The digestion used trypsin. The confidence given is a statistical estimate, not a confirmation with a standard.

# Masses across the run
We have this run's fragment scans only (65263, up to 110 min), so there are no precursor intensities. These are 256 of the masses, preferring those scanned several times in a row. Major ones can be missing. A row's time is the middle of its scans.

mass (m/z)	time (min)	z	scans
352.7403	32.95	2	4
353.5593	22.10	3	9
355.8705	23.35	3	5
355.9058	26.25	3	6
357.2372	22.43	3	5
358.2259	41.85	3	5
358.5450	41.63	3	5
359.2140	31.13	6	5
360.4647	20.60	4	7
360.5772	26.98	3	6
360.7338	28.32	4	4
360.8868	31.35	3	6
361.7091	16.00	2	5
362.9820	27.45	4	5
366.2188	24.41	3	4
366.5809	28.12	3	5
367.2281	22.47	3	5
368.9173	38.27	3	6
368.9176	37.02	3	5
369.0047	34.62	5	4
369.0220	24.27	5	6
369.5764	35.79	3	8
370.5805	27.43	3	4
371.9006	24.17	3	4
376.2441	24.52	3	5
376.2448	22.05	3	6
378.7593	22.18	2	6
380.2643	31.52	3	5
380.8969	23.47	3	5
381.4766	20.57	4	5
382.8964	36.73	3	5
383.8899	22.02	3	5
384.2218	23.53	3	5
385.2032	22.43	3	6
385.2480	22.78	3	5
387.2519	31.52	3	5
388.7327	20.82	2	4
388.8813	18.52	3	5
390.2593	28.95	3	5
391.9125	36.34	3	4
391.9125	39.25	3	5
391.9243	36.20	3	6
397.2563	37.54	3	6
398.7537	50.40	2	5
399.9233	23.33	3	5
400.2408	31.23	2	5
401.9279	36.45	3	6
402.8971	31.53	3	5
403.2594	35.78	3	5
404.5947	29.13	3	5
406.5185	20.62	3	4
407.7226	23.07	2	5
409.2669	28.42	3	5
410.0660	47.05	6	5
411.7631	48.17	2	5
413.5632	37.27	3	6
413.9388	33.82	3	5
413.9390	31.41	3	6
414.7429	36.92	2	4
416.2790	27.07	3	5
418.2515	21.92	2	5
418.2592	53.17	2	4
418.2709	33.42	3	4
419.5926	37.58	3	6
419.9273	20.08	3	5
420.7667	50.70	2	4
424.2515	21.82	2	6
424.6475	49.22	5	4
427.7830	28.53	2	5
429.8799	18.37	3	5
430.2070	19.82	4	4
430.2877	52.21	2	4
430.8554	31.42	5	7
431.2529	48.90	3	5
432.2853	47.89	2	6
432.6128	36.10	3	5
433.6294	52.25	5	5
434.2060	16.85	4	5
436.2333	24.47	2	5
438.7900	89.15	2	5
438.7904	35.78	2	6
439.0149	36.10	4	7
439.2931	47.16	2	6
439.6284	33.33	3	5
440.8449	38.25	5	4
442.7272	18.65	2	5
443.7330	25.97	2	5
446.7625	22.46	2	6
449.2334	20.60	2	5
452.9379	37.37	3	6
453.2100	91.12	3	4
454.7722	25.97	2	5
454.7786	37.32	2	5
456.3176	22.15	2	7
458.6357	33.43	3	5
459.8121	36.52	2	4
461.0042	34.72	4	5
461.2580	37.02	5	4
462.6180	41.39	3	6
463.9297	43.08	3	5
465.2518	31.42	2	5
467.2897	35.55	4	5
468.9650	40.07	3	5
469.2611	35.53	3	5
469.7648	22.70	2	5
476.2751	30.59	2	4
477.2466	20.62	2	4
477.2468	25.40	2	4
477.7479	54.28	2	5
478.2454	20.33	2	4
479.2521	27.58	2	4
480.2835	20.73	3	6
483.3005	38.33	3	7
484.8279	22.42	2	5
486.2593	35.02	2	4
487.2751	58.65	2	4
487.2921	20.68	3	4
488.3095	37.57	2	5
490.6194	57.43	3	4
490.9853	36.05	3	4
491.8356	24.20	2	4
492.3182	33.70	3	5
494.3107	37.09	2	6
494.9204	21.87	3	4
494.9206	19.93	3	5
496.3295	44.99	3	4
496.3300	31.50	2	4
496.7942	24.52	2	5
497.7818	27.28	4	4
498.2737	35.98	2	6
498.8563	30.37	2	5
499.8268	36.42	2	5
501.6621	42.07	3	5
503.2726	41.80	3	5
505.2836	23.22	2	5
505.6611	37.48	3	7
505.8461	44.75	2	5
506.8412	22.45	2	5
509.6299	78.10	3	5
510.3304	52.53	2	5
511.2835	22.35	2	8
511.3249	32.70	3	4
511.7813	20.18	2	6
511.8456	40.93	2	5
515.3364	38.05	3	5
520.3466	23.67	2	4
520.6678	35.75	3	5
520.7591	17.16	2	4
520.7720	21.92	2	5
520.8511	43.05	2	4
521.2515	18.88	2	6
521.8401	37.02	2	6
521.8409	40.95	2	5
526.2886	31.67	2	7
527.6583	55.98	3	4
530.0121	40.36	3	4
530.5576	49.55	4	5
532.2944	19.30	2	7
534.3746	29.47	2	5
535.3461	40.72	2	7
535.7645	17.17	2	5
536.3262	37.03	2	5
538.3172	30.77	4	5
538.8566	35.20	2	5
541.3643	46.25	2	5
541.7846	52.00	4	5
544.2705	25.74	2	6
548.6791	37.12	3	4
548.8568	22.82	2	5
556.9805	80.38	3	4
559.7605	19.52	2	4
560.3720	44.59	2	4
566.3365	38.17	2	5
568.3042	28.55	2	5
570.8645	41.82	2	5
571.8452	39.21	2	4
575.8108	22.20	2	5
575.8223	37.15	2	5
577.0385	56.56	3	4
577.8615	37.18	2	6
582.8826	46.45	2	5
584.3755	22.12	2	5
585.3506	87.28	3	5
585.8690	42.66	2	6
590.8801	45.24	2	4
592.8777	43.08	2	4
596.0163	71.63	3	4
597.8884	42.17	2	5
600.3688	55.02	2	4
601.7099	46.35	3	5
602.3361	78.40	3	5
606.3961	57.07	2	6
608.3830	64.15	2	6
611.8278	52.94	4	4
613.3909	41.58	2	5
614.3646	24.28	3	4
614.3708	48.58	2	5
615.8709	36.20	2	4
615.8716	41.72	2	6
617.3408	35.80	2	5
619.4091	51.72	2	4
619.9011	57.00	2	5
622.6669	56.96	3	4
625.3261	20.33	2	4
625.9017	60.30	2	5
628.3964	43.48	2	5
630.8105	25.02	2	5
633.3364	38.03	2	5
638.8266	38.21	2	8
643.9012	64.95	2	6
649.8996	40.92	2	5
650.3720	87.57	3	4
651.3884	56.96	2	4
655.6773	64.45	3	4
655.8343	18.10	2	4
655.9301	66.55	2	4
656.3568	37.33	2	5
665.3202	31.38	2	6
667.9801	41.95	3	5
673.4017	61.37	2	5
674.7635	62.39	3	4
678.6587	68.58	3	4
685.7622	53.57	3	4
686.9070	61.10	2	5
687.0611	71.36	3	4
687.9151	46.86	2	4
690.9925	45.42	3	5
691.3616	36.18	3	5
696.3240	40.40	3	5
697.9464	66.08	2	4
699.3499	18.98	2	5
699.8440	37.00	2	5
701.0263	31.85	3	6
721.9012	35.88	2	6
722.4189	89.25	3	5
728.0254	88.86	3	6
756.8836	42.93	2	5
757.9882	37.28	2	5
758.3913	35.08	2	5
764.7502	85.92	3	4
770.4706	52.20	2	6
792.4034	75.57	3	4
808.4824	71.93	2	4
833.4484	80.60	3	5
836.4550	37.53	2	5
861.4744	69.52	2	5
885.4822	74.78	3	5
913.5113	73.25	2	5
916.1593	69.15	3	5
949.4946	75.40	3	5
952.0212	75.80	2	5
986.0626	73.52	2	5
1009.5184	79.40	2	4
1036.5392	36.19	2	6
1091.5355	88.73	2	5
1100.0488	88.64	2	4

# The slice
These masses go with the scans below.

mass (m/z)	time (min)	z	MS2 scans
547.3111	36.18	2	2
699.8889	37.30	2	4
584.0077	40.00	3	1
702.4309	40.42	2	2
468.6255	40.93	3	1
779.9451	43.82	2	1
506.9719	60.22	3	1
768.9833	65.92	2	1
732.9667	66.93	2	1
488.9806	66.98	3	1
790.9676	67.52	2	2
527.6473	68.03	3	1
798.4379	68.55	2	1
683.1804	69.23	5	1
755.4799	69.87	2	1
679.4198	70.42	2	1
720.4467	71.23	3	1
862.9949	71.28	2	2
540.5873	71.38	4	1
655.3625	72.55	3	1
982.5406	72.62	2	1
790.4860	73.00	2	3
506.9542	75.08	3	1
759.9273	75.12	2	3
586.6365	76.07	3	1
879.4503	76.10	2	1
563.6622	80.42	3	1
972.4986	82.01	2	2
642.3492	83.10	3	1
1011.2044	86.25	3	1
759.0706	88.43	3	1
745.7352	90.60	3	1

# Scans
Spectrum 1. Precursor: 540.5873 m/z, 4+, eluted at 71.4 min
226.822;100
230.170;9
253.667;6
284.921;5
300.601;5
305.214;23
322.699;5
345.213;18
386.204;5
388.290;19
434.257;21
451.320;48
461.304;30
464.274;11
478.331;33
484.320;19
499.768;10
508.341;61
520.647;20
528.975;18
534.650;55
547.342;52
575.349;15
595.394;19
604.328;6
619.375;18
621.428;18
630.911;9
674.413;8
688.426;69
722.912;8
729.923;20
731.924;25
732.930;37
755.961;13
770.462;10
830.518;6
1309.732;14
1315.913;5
Assignments: y1 = 451.320, y2 = 508.341, y3 = 621.428, b1 = 434.257, b2 = 547.342, b5(2+) = 595.394, b6(2+) = 630.911, b7(2+) = 688.426, internal-K(+304.21)AD = 619.375, cleaved tag = 305.214
Putative IDs:
#1 (+304.21)-ELPIK(+304.21)ADYIGK(+304.21) (prob. 99%)

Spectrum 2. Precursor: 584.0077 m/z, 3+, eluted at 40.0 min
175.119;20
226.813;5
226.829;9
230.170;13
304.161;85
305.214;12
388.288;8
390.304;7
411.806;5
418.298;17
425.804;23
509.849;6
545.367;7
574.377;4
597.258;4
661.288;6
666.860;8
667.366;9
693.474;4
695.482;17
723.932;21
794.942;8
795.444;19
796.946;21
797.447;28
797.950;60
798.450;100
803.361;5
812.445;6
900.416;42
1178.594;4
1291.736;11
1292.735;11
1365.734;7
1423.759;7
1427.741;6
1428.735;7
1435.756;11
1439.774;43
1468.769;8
Assignments: y1 = 175.119, y2 = 304.161, y6 = 661.288, y8 = 803.361, y9 = 900.416, y10(2+) = 666.860, b1 = 418.298, b2(2+) = 425.804, b4(2+) = 509.849, b5(2+) = 545.367, b9(2+) = 723.932, a1 = 390.304, cleaved tag = 305.214, y10(2+) M+1 = 667.366
Putative IDs:
#1 (+304.21)-LK(+304.21)PAAGGQDER (prob. 99%)

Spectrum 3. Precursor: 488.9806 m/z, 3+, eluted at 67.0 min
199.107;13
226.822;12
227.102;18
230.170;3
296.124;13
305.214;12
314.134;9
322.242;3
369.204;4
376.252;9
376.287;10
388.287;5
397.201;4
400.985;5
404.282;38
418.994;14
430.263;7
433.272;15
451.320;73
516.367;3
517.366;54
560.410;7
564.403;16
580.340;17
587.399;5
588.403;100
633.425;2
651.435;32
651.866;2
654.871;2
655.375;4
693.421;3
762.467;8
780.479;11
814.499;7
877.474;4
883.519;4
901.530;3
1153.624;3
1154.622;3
Assignments: y1 = 451.320, y2 = 564.403, y3 = 651.435, y4 = 780.479, b1 = 404.282, b2 = 517.366, b3 = 588.403, b5 = 814.499, b6 = 901.530, y3-18 = 633.425, y4-18 = 762.467, y5-18(2+) = 430.263, b6-18 = 883.519, a1 = 376.287, a3 = 560.410, internal-PE-28 = 199.107, internal-PE = 227.102, internal-PES-18 = 296.124, internal-PES = 314.134, cleaved tag = 305.214
Putative IDs:
#1 (+304.21)-VLAPESLK(+304.21) (prob. 99%)

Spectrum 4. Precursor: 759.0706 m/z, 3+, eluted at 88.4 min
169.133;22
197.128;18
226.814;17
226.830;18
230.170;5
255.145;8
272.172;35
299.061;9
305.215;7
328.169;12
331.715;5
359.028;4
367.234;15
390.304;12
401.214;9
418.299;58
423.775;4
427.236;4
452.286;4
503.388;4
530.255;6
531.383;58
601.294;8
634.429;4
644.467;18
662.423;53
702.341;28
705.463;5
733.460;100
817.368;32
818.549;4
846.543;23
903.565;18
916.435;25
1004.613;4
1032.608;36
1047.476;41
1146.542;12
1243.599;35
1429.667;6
Assignments: y2 = 272.172, y3 = 401.214, y4 = 530.255, y5 = 601.294, y6 = 702.341, y7 = 817.368, y8 = 916.435, y9 = 1047.476, y10 = 1146.542, y11 = 1243.599, y13 = 1429.667, b1 = 418.299, b2 = 531.383, b3 = 662.423, b4 = 733.460, b5 = 846.543, b6 = 903.565, b7 = 1032.608, y2-17 = 255.145, a1 = 390.304, a2 = 503.388, a3 = 634.429, a4 = 705.463, a5 = 818.549, a7 = 1004.613, internal-PV-28 = 169.133, internal-PV = 197.128, internal-PVM = 328.169, internal-PVMV = 427.236, cleaved tag = 305.215
Putative IDs:
#1 (+304.21)-LLMAIGEPVMVDTAQ(+0.98)EPR (prob. 99%)

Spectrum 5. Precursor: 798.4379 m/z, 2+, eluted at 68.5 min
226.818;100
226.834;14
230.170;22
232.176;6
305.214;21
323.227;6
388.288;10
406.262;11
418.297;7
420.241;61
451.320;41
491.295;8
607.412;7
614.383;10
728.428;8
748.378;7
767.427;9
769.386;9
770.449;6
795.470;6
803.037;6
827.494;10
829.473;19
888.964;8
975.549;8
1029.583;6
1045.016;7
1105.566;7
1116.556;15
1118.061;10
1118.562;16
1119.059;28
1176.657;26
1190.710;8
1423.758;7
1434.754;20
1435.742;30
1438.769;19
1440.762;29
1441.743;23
Assignments: y1 = 451.320, y3 = 607.412, y5 = 827.494, b1 = 491.295, b3 = 769.386, cleaved tag = 305.214
Putative IDs:
#1 (+304.21)-WYDGYGVK(+304.21) (prob. 90%)

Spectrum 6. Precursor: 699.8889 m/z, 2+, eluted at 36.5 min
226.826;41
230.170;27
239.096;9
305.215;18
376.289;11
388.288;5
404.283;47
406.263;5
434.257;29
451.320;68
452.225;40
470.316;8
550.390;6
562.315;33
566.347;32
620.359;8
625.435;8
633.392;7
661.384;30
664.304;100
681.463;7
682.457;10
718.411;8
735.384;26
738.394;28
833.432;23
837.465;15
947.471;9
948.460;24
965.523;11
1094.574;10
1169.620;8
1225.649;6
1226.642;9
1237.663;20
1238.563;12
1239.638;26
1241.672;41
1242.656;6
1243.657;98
Assignments: y1 = 451.320, y2 = 566.347, y4 = 738.394, y5 = 837.465, y6 = 965.523, b1 = 434.257, b2 = 562.315, b3 = 661.384, b4 = 718.411, b5 = 833.432, b6 = 948.460, a1 = 406.263, a3 = 633.392, cleaved tag = 305.215
Putative IDs:
#1 (+304.21)-EQVGDDK(+304.21) (prob. 99%)
Probably mixed in: (+304.21)-VTDDPDYNR [z=2] - y3 = 452.225, b3 = 620.359, y5 = 664.304, b4 = 735.384, b6 = 947.471

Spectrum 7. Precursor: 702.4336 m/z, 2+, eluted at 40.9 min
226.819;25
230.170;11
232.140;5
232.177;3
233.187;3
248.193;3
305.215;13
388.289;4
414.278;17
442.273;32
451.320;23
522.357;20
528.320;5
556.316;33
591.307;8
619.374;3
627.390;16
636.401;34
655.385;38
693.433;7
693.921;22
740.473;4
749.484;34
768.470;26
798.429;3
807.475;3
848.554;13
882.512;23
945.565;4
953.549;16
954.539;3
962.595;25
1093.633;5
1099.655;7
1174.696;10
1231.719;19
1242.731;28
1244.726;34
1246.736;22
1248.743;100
Assignments: y1 = 451.320, y2 = 522.357, y3 = 636.401, y4 = 749.484, y5 = 848.554, y6 = 962.595, b1 = 442.273, b2 = 556.316, b3 = 655.385, b4 = 768.470, b5 = 882.512, b6 = 953.549, y3-17 = 619.374, y6-17 = 945.565, a1 = 414.278, a2 = 528.320, a3 = 627.390, a4 = 740.473, parent-18(2+) = 693.433, parent-17(2+) = 693.921, cleaved tag = 305.215
Putative IDs:
#1 (+304.21)-HNVLNAK(+304.21) (prob. 99%)

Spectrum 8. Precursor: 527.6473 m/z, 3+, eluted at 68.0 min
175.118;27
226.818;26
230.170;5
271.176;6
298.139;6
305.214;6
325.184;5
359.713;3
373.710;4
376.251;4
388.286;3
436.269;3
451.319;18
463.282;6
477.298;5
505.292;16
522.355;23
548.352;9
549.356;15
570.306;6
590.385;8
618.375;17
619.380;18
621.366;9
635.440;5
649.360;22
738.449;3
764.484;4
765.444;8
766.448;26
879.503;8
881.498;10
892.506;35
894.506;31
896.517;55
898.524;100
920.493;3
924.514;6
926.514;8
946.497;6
Assignments: y1 = 451.319, y2 = 522.355, y3 = 635.440, y4 = 764.484, b2 = 463.282, b3 = 649.360, b6 = 946.497, a3 = 621.366, cleaved tag = 305.214
Putative IDs:
#1 (+304.21)-TGWPAEIAK(+304.21) (prob. 99%)

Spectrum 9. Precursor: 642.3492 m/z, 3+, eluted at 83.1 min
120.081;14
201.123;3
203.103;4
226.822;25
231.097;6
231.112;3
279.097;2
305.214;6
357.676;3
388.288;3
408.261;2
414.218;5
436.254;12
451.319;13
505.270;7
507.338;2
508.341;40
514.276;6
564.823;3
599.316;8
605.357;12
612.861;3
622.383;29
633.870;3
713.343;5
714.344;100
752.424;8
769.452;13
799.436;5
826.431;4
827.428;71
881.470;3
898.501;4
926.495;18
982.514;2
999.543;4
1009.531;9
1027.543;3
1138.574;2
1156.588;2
Assignments: y1 = 451.319, y2 = 508.341, y3 = 622.383, y4 = 769.452, y5 = 898.501, y6 = 999.543, b1 = 436.254, b2 = 599.316, b3 = 714.344, b4 = 827.428, b5 = 926.495, b6 = 1027.543, b7 = 1156.588, y3-17 = 605.357, y4-17 = 752.424, y5-17 = 881.470, y6-17 = 982.514, b6-18 = 1009.531, b7-18 = 1138.574, a1 = 408.261, a4 = 799.436, internal-VT = 201.123, internal-TE-28 = 203.103, internal-TE = 231.097, internal-YD = 279.097, imm F = 120.081, cleaved tag = 305.214
Putative IDs:
#1 (+304.21)-MYDIVTEFNGK(+304.21) (prob. 99%)

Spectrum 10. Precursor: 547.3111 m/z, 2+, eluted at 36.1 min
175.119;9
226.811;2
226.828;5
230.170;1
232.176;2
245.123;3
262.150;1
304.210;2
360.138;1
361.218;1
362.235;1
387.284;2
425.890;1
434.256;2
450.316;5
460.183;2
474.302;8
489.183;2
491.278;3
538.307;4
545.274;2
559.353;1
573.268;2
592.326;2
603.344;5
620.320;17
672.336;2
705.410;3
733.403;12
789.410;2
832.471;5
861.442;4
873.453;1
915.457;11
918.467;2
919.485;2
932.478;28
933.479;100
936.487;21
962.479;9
Assignments: y1 = 175.119, y2 = 262.150, y3 = 361.218, y4 = 474.302, y5 = 603.344, b1 = 362.235, b2 = 491.278, b3 = 620.320, b4 = 733.403, b5 = 832.471, y2-17 = 245.123, a3 = 592.326, a4 = 705.410, parent-18(2+) = 538.307
Putative IDs:
#1 (+304.21)-GEEIVSR (prob. 75%)
#2 (+304.21)-GEELVSR (prob. 20%)

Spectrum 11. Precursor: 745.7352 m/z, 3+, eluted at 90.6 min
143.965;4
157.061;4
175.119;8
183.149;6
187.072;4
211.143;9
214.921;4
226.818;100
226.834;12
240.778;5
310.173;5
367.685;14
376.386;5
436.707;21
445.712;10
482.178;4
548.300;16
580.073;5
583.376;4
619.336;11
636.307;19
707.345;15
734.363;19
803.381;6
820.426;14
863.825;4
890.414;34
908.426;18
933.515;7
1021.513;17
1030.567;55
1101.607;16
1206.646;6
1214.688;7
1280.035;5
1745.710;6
Assignments: y1 = 175.119, y6 = 636.307, y7 = 707.345, y8 = 820.426, y9 = 933.515, y10 = 1030.567, y11 = 1101.607, y12 = 1214.688, b3 = 548.300, b4 = 619.336, b5 = 734.363, b7 = 908.426, b8 = 1021.513, b6-18 = 803.381, b7-18 = 890.414, internal-PL-28 = 183.149, internal-GE = 187.072, internal-PL = 211.143
Putative IDs:
#1 (+304.21)-GGEADSSLIAPLLAGAFADR (prob. 99%)

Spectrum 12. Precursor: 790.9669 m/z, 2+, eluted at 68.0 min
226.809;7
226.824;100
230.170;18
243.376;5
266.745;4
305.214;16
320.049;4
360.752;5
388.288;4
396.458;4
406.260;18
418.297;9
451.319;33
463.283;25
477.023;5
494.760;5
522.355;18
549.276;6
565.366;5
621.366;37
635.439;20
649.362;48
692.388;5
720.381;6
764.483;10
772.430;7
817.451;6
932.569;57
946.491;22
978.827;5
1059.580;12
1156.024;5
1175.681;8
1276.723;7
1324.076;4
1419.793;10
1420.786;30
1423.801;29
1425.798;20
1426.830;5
The same neutral mass as scan 8, in a different charge state and at about the same time. Recurring here: that scan's b2, b3, b6, y1, y2, y3 and y4.
Assignments: y1 = 451.319, y2 = 522.355, y3 = 635.439, y4 = 764.483, y6 = 932.569, y8 = 1175.681, b1 = 406.260, b2 = 463.283, b3 = 649.362, b5 = 817.451, b6 = 946.491, b7 = 1059.580, a3 = 621.366, cleaved tag = 305.214
Putative IDs:
#1 (+304.21)-TGWPAEIAK(+304.21) (prob. 99%)

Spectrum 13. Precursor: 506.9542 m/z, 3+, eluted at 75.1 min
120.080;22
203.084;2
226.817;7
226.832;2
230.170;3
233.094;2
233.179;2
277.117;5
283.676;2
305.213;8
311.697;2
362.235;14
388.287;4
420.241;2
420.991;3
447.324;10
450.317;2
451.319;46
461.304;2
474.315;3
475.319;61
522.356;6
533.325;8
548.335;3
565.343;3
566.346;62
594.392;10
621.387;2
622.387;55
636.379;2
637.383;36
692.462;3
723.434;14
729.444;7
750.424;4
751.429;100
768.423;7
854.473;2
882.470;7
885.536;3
Assignments: y1 = 451.319, y2 = 566.346, y2(2+) = 283.676, y3 = 637.383, y4 = 768.423, b1 = 362.235, b2 = 475.319, b3 = 622.387, b4 = 751.429, b5 = 882.470, y2-18 = 548.335, a2 = 447.324, a3 = 594.392, a4 = 723.434, a5 = 854.473, internal-MA = 203.084, internal-FE = 277.117, imm F = 120.080, cleaved tag = 305.213
Putative IDs:
#1 (+304.21)-GLFEMADK(+304.21) (prob. 99%)

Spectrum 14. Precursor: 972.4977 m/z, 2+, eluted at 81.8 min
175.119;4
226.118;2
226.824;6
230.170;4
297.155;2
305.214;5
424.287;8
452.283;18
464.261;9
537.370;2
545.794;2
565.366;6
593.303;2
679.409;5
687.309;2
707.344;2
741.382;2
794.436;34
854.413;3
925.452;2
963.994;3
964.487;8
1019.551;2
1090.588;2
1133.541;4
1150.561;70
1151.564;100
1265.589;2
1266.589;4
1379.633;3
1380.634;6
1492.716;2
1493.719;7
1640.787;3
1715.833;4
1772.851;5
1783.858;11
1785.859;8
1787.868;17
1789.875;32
Assignments: y1 = 175.119, y4 = 464.261, y5 = 593.303, y6 = 707.344, y7 = 854.413, y8 = 925.452, y10 = 1150.561, y11 = 1265.589, y12 = 1379.633, y13 = 1492.716, b1 = 452.283, b2 = 565.366, b3 = 679.409, b4 = 794.436, b6 = 1019.551, b7 = 1090.588, y10-17 = 1133.541, a1 = 424.287, a2 = 537.370, parent-17(2+) = 963.994, internal-PQ = 226.118, internal-PQA = 297.155, internal-PQAFNE = 687.309, cleaved tag = 305.214, y10 M+1 = 1151.564
Putative IDs:
#1 (+304.21)-FLNDPQAFNEAFAR (prob. 99%)

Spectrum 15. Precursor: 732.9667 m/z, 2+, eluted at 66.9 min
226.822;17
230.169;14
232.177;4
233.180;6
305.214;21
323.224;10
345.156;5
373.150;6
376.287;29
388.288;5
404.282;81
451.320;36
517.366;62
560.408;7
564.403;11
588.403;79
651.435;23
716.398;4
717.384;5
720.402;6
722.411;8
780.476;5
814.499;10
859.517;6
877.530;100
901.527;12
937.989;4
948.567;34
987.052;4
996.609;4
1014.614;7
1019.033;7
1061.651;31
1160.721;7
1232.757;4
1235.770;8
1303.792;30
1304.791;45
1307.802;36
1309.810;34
Same neutral mass as scan 3, at another charge and at about the same time. The peaks in common include that scan's b2, b3, b5, b6, y1, y2, y3 and y4.
Assignments: y1 = 451.320, y2 = 564.403, y3 = 651.435, y4 = 780.476, y5 = 877.530, y6 = 948.567, y7 = 1061.651, b1 = 404.282, b2 = 517.366, b3 = 588.403, b5 = 814.499, b6 = 901.527, b7 = 1014.614, y5-18 = 859.517, b7-18 = 996.609, a1 = 376.287, a3 = 560.408, cleaved tag = 305.214
Putative IDs:
#1 (+304.21)-VLAPESLK(+304.21) (prob. 99%)

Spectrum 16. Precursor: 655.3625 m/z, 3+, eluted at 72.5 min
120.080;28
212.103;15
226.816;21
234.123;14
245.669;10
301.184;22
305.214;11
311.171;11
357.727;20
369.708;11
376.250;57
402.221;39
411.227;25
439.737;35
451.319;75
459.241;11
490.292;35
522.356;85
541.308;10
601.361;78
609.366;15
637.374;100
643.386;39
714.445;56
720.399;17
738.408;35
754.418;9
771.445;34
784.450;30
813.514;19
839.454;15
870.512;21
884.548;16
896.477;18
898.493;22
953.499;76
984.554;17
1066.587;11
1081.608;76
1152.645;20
Assignments: y1 = 451.319, y2 = 522.356, y4 = 784.450, y5 = 898.493, b1 = 376.250, b3 = 490.292, b5 = 738.408, b6 = 839.454, b7 = 896.477, b8 = 953.499, b9 = 1066.587, b5-18 = 720.399, imm F = 120.080, cleaved tag = 305.214
Putative IDs:
#1 (+304.21)-AGGFTTGGLNFDAK(+304.21) (prob. 99%)

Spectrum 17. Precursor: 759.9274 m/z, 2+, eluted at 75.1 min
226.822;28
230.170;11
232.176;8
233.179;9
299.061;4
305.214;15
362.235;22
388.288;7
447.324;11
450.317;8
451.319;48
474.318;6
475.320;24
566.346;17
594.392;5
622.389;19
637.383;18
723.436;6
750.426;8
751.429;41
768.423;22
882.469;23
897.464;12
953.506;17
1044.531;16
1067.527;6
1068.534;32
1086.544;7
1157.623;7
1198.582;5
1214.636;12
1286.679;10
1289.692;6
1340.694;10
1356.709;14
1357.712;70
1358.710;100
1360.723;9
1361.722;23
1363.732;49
Same neutral mass as scan 13, at another charge and at about the same time. Shared peaks include that scan's b2, b3, b4, b5, y1, y2, y3 and y4.
Assignments: y1 = 451.319, y2 = 566.346, y3 = 637.383, y4 = 768.423, y5 = 897.464, y6 = 1044.531, y7 = 1157.623, b1 = 362.235, b2 = 475.320, b3 = 622.389, b4 = 751.429, b5 = 882.469, b6 = 953.506, b7 = 1068.534, a2 = 447.324, a3 = 594.392, a4 = 723.436, cleaved tag = 305.214
Putative IDs:
#1 (+304.21)-GLFEMADK(+304.21) (prob. 99%)

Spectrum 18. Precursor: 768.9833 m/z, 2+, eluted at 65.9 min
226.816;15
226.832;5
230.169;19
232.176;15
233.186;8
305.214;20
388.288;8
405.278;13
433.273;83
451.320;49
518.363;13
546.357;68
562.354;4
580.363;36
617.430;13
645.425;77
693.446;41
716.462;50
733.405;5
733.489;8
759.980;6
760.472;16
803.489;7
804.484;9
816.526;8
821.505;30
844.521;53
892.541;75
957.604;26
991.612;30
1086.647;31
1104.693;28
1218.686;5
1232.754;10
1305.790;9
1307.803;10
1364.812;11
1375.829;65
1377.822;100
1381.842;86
Assignments: y1 = 451.320, y2 = 580.363, y3 = 693.446, y4 = 821.505, y5 = 892.541, y6 = 991.612, y7 = 1104.693, b1 = 433.273, b2 = 546.357, b3 = 645.425, b4 = 716.462, b5 = 844.521, b6 = 957.604, b7 = 1086.647, y2-18 = 562.354, y4-18 = 803.489, y4-17 = 804.484, a1 = 405.278, a2 = 518.363, a3 = 617.430, a5 = 816.526, parent-18(2+) = 759.980, parent-17(2+) = 760.472, cleaved tag = 305.214
Putative IDs:
#1 (+304.21)-QLVAQLEK(+304.21) (prob. 99%)

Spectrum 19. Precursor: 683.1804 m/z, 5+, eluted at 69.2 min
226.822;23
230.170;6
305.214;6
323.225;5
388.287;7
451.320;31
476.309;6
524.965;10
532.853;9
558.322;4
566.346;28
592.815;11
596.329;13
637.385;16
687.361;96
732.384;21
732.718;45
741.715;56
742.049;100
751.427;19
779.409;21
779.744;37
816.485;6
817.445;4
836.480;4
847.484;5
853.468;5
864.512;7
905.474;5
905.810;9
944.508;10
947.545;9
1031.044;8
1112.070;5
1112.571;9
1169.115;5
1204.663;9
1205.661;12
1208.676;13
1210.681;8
Assignments: y1 = 451.320, y2 = 566.346, y3 = 637.385, y4 = 751.427, y5 = 864.512, b8(3+) = 524.965, b9(2+) = 836.480, b10(3+) = 596.329, b11(2+) = 944.508, b13(3+) = 687.361, b14(2+) = 1112.070, b14(3+) = 741.715, b15(3+) = 779.409, y5-17 = 847.484, cleaved tag = 305.214, b14(3+) M+1 = 742.049, b15(3+) M+1 = 779.744, b14(2+) M+1 = 1112.571
Putative IDs:
#1 (+304.21)-HK(+304.21)AEYTPHVDTGDYIIVLNADK(+304.21) (prob. 99%)

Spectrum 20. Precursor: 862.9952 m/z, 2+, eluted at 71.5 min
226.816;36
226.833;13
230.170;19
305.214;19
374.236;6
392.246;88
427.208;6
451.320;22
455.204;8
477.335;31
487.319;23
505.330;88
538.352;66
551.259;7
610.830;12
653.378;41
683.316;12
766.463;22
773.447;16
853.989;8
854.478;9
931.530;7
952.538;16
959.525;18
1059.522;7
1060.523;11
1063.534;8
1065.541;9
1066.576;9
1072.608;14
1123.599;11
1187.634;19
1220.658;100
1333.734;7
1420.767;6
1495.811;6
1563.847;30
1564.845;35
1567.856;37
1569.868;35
Assignments: y1 = 451.320, y2 = 538.352, y3 = 653.378, y4 = 766.463, y5 = 952.538, y6 = 1066.576, y7 = 1123.599, y8 = 1220.658, y8(2+) = 610.830, y9 = 1333.734, b1 = 392.246, b2 = 505.330, b5 = 773.447, b6 = 959.525, b7 = 1072.608, b8 = 1187.634, b2-18 = 487.319, a2 = 477.335, a6 = 931.530, parent-18(2+) = 853.989, parent-17(2+) = 854.478, internal-PGNW = 455.204, internal-PGNWID = 683.316, cleaved tag = 305.214
Putative IDs:
#1 (+304.21)-SIPGNWIDSK(+304.21) (prob. 99%)

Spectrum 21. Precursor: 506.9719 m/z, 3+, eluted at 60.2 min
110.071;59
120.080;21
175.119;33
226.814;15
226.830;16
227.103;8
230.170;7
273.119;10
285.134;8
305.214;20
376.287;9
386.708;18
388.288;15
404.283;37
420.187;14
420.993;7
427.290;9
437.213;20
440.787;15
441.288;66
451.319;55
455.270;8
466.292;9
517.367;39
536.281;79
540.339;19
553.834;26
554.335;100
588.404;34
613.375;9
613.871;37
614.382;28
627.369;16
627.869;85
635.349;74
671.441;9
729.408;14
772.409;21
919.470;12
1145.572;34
Assignments: y1 = 451.319, y2 = 614.382, y3 = 729.408, b1 = 404.283, b2 = 517.367, b3 = 588.404, b4-18 = 671.441, a1 = 376.287, cleaved tag = 305.214
Putative IDs:
#1 (+304.21)-VLATTDYK(+304.21) (prob. 99%)
Probably mixed in: (+304.21)-SGK(+304.21)PEFHVVFDR [z=4] - y1 = 175.119, y3 = 437.213, y4 = 536.281, y5 = 635.349, y6 = 772.409, y9 = 1145.572

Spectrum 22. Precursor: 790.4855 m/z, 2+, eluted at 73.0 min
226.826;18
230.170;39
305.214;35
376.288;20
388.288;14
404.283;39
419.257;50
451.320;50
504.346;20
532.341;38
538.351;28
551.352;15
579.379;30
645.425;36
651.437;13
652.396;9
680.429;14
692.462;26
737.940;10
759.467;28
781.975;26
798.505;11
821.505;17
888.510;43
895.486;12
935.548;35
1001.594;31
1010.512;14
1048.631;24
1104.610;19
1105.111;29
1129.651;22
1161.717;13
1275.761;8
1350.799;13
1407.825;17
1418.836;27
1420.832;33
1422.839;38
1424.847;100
Assignments: y1 = 451.320, y2 = 579.379, y3 = 692.462, y4 = 821.505, y5 = 935.548, y6 = 1048.631, y7 = 1161.717, b1 = 419.257, b2 = 532.341, b3 = 645.425, b4 = 759.467, b5 = 888.510, b6 = 1001.594, b7 = 1129.651, a2 = 504.346, parent-17(2+) = 781.975, cleaved tag = 305.214
Putative IDs:
#1 (+304.21)-NILNELQK(+304.21) (prob. 99%)
Probably mixed in: (+304.21)-VFTGADDK(+304.21)EFLSK(+304.21) [z=3] - y2 = 538.351, b2 = 551.352, y3 = 651.437, b3 = 652.396, y4 = 798.505, b6 = 895.486, b7 = 1010.512

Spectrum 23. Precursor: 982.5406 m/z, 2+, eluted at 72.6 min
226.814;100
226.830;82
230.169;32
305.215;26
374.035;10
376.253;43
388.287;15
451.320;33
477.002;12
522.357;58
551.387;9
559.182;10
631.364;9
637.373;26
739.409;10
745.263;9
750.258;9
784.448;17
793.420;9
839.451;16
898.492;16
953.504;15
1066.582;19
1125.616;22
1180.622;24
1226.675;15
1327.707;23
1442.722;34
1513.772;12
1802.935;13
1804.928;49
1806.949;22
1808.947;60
The same neutral mass as scan 16, in a different charge state and at about the same time. The peaks in common include scan 16's b1, b6, b8, b9, y1, y2, y4 and y5.
Assignments: y1 = 451.320, y2 = 522.357, y4 = 784.448, y5 = 898.492, y8 = 1125.616, y9 = 1226.675, b1 = 376.253, b4 = 637.373, b6 = 839.451, b8 = 953.504, b9 = 1066.582, b10 = 1180.622, b11 = 1327.707, b12 = 1442.722, b13 = 1513.772, cleaved tag = 305.215
Putative IDs:
#1 (+304.21)-AGGFTTGGLNFDAK(+304.21) (prob. 99%)

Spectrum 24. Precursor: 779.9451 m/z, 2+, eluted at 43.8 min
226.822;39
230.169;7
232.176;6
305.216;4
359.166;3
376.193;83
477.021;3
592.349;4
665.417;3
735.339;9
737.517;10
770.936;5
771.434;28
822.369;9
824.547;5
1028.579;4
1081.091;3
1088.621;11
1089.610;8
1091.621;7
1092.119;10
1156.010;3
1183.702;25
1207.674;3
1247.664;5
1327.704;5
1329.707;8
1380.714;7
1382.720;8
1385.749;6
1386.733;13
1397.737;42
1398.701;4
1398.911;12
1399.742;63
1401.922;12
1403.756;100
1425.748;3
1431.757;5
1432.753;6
Assignments: y4 = 376.193, y7 = 735.339, y8 = 822.369, b1 = 737.517, b2 = 824.547, b5 = 1183.702, b5(2+) = 592.349, y4-17 = 359.166, parent-18(2+) = 770.936, parent-17(2+) = 771.434, cleaved tag = 305.216
Putative IDs:
#1 (+304.21)-K(+304.21)SPFDSGGR (prob. 90%)

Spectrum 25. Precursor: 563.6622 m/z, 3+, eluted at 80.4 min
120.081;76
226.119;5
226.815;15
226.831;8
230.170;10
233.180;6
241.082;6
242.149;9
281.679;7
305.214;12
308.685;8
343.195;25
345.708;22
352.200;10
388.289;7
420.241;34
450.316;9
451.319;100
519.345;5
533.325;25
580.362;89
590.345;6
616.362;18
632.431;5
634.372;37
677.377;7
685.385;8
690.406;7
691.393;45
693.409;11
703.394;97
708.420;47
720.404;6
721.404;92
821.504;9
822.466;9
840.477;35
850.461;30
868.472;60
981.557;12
Assignments: y1 = 451.319, y2 = 580.362, y3 = 708.420, y4 = 821.504, b1 = 420.241, b2 = 533.325, b3 = 634.372, b4 = 721.404, b5 = 868.472, b6 = 981.557, y2-18(2+) = 281.679, y3-18 = 690.406, y3-17 = 691.393, y3-18(2+) = 345.708, b3-18 = 616.362, b4-18 = 703.394, b5-18 = 850.461, a4 = 693.409, a5 = 840.477, internal-LQ = 242.149, imm F = 120.081, cleaved tag = 305.214
Putative IDs:
#1 (+304.21)-DLTSFLQEK(+304.21) (prob. 99%)

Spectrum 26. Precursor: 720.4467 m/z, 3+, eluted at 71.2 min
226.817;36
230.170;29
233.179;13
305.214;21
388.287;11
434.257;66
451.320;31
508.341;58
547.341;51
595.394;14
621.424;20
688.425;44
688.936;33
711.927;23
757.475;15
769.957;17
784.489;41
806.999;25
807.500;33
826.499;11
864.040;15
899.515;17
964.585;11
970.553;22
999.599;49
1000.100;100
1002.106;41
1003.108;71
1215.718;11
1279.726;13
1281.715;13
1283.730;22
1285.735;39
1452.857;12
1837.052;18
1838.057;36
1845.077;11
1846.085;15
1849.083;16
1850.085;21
Same neutral mass as scan 1, at another charge and at about the same time. Recurring here: that scan's b1, b2, b5(2+), b7(2+), y1, y2 and y3.
Assignments: y1 = 451.320, y2 = 508.341, y3 = 621.424, y4 = 784.489, y5 = 899.515, y6 = 970.553, y9(2+) = 806.999, b1 = 434.257, b2 = 547.341, b4 = 757.475, b5(2+) = 595.394, b7(2+) = 688.425, b8(2+) = 769.957, b9(2+) = 826.499, cleaved tag = 305.214, y9(2+) M+1 = 807.500
Putative IDs:
#1 (+304.21)-ELPIK(+304.21)ADYIGK(+304.21) (prob. 99%)

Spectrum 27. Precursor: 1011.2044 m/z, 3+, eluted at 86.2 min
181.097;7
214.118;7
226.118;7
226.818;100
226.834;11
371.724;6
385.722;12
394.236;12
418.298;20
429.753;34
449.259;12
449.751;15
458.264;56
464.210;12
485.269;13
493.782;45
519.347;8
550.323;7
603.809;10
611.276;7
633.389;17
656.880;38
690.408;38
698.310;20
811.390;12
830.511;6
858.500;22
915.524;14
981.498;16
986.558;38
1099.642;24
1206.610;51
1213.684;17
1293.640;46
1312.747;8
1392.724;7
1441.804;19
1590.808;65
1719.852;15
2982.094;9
Assignments: y4 = 464.210, y5 = 611.276, y6 = 698.310, y7 = 811.390, y9 = 981.498, y11 = 1206.610, y11(2+) = 603.809, y12 = 1293.640, y15 = 1590.808, y16 = 1719.852, b1 = 418.298, b2 = 519.347, b3 = 633.389, b4 = 690.408, b6 = 858.500, b7 = 915.524, b8 = 986.558, b9 = 1099.642, b10 = 1213.684, b11 = 1312.747, b12 = 1441.804, internal-NV = 214.118, internal-PQ = 226.118
Putative IDs:
#1 (+304.21)-ITNGPAGALNVEPTVSPQGLLSFSSDR (prob. 99%)

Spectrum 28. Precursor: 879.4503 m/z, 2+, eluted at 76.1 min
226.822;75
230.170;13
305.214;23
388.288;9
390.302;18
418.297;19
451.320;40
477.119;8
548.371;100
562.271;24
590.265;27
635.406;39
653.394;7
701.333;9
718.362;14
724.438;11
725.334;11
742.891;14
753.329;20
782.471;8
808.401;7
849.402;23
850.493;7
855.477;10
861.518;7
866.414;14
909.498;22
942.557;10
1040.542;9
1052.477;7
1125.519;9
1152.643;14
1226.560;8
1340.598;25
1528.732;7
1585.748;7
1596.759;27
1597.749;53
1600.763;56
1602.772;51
Assignments: y6 = 718.362, y7 = 849.402, y9 = 1125.519, y10 = 1226.560, y11 = 1340.598, b1 = 418.297, b5 = 909.498, b6 = 1040.542, y6-17 = 701.333, a1 = 390.302, cleaved tag = 305.214
Putative IDs:
#1 (+304.21)-INTFEMPFNGQR (prob. 90%)

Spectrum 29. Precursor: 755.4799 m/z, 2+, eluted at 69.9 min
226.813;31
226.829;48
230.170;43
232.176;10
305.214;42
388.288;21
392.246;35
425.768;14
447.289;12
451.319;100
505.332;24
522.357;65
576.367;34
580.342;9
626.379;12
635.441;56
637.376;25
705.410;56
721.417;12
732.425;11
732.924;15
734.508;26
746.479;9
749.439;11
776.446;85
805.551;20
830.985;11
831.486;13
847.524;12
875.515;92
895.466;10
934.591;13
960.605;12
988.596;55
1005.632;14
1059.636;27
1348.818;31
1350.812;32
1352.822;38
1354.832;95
Assignments: y1 = 451.319, y2 = 522.357, y3 = 635.441, y4 = 734.508, y5 = 805.551, y6 = 934.591, y7 = 1005.632, b1 = 392.246, b2 = 505.332, b3 = 576.367, b4 = 705.410, b5 = 776.446, b6 = 875.515, b7 = 988.596, b8 = 1059.636, a6 = 847.524, a7 = 960.605, parent-18(2+) = 746.479, cleaved tag = 305.214
Putative IDs:
#1 (+304.21)-SLAEAVIAK(+304.21) (prob. 99%)

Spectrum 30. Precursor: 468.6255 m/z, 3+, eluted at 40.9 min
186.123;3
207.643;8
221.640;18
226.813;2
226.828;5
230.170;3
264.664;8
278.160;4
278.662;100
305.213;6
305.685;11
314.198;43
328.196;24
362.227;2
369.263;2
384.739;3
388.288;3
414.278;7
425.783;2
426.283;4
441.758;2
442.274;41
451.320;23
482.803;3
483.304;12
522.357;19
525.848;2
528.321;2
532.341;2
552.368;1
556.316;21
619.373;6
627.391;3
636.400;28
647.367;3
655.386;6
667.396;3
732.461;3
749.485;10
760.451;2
The same neutral mass as scan 7, at another charge and at about the same time. Shared peaks include that scan's b1, b2, b3, y1, y2, y3 and y4.
Assignments: y1 = 451.320, y2 = 522.357, y3 = 636.400, y4 = 749.485, b1 = 442.274, b1(2+) = 221.640, b2 = 556.316, b2(2+) = 278.662, b3 = 655.386, b3(2+) = 328.196, b4(2+) = 384.739, b5(2+) = 441.758, y3-17 = 619.373, y4-17 = 732.461, a1 = 414.278, a2 = 528.321, a3 = 627.391, cleaved tag = 305.213
Putative IDs:
#1 (+304.21)-HNVLNAK(+304.21) (prob. 99%)

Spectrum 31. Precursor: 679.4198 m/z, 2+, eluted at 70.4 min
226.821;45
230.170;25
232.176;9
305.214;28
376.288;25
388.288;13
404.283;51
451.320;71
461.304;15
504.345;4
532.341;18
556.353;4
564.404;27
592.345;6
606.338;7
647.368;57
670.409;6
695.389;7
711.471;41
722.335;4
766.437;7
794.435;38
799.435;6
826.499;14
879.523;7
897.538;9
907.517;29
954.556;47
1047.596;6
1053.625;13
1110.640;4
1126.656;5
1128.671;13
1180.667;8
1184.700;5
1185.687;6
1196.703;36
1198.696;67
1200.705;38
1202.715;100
Assignments: y1 = 451.320, y2 = 564.404, y3 = 711.471, y4 = 826.499, y5 = 897.538, y6 = 954.556, b1 = 404.283, b2 = 461.304, b3 = 532.341, b4 = 647.368, b5 = 794.435, b6 = 907.517, y5-18 = 879.523, a1 = 376.288, a3 = 504.345, a5 = 766.437, parent-18(2+) = 670.409, cleaved tag = 305.214
Putative IDs:
#1 (+304.21)-VGADFLK(+304.21) (prob. 99%)

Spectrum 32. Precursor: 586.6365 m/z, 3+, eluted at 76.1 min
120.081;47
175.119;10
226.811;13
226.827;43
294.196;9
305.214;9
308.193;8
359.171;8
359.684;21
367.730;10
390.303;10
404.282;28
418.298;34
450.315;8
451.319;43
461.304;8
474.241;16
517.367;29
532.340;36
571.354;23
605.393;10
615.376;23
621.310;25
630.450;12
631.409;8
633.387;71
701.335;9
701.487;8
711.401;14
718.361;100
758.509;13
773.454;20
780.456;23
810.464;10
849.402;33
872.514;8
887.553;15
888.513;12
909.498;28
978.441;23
The same neutral mass as scan 28, in a different charge state and at about the same time. Recurring here: scan 28's b1, b5, y6 and y7.
Assignments: y1 = 175.119, y4 = 474.241, y5 = 621.310, y6 = 718.361, y6(2+) = 359.684, y7 = 849.402, y8 = 978.441, b1 = 418.298, b2 = 532.340, b3 = 633.387, b4 = 780.456, b5 = 909.498, y6-17 = 701.335, b3-18 = 615.376, a1 = 390.303, a3 = 605.393, internal-PFN = 359.171, imm F = 120.081, cleaved tag = 305.214
Putative IDs:
#1 (+304.21)-INTFEMPFNGQR (prob. 99%)

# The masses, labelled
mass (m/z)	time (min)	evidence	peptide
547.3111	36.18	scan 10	(+304.21)-GEEIVSR (I or L uncertain)
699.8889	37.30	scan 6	(+304.21)-EQVGDDK(+304.21)
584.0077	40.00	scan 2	(+304.21)-LK(+304.21)PAAGGQDER
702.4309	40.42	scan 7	(+304.21)-HNVLNAK(+304.21)
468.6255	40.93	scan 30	(+304.21)-HNVLNAK(+304.21)
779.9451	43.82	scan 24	(+304.21)-K(+304.21)SPFDSGGR
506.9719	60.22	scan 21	(+304.21)-VLATTDYK(+304.21)
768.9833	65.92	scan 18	(+304.21)-QLVAQLEK(+304.21)
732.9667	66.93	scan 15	(+304.21)-VLAPESLK(+304.21)
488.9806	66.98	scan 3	(+304.21)-VLAPESLK(+304.21)
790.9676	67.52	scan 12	(+304.21)-TGWPAEIAK(+304.21)
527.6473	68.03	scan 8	(+304.21)-TGWPAEIAK(+304.21)
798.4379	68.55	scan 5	(+304.21)-WYDGYGVK(+304.21)
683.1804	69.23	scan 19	(+304.21)-HK(+304.21)AEYTPHVDTGDYIIVLNADK(+304.21)
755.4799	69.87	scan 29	(+304.21)-SLAEAVIAK(+304.21)
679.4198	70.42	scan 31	(+304.21)-VGADFLK(+304.21)
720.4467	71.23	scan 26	(+304.21)-ELPIK(+304.21)ADYIGK(+304.21)
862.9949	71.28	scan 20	(+304.21)-SIPGNWIDSK(+304.21)
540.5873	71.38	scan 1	(+304.21)-ELPIK(+304.21)ADYIGK(+304.21)
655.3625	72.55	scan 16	(+304.21)-AGGFTTGGLNFDAK(+304.21)
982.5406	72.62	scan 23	(+304.21)-AGGFTTGGLNFDAK(+304.21)
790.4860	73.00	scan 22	(+304.21)-NILNELQK(+304.21)
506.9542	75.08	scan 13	(+304.21)-GLFEMADK(+304.21)
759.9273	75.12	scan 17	(+304.21)-GLFEMADK(+304.21)
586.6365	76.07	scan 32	(+304.21)-INTFEMPFNGQR
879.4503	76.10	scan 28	(+304.21)-INTFEMPFNGQR
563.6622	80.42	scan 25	(+304.21)-DLTSFLQEK(+304.21)
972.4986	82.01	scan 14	(+304.21)-FLNDPQAFNEAFAR
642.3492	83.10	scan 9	(+304.21)-MYDIVTEFNGK(+304.21)
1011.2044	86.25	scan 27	(+304.21)-ITNGPAGALNVEPTVSPQGLLSFSSDR
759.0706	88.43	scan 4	(+304.21)-LLMAIGEPVMVDTAQ(+0.98)EPR
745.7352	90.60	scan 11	(+304.21)-GGEADSSLIAPLLAGAFADR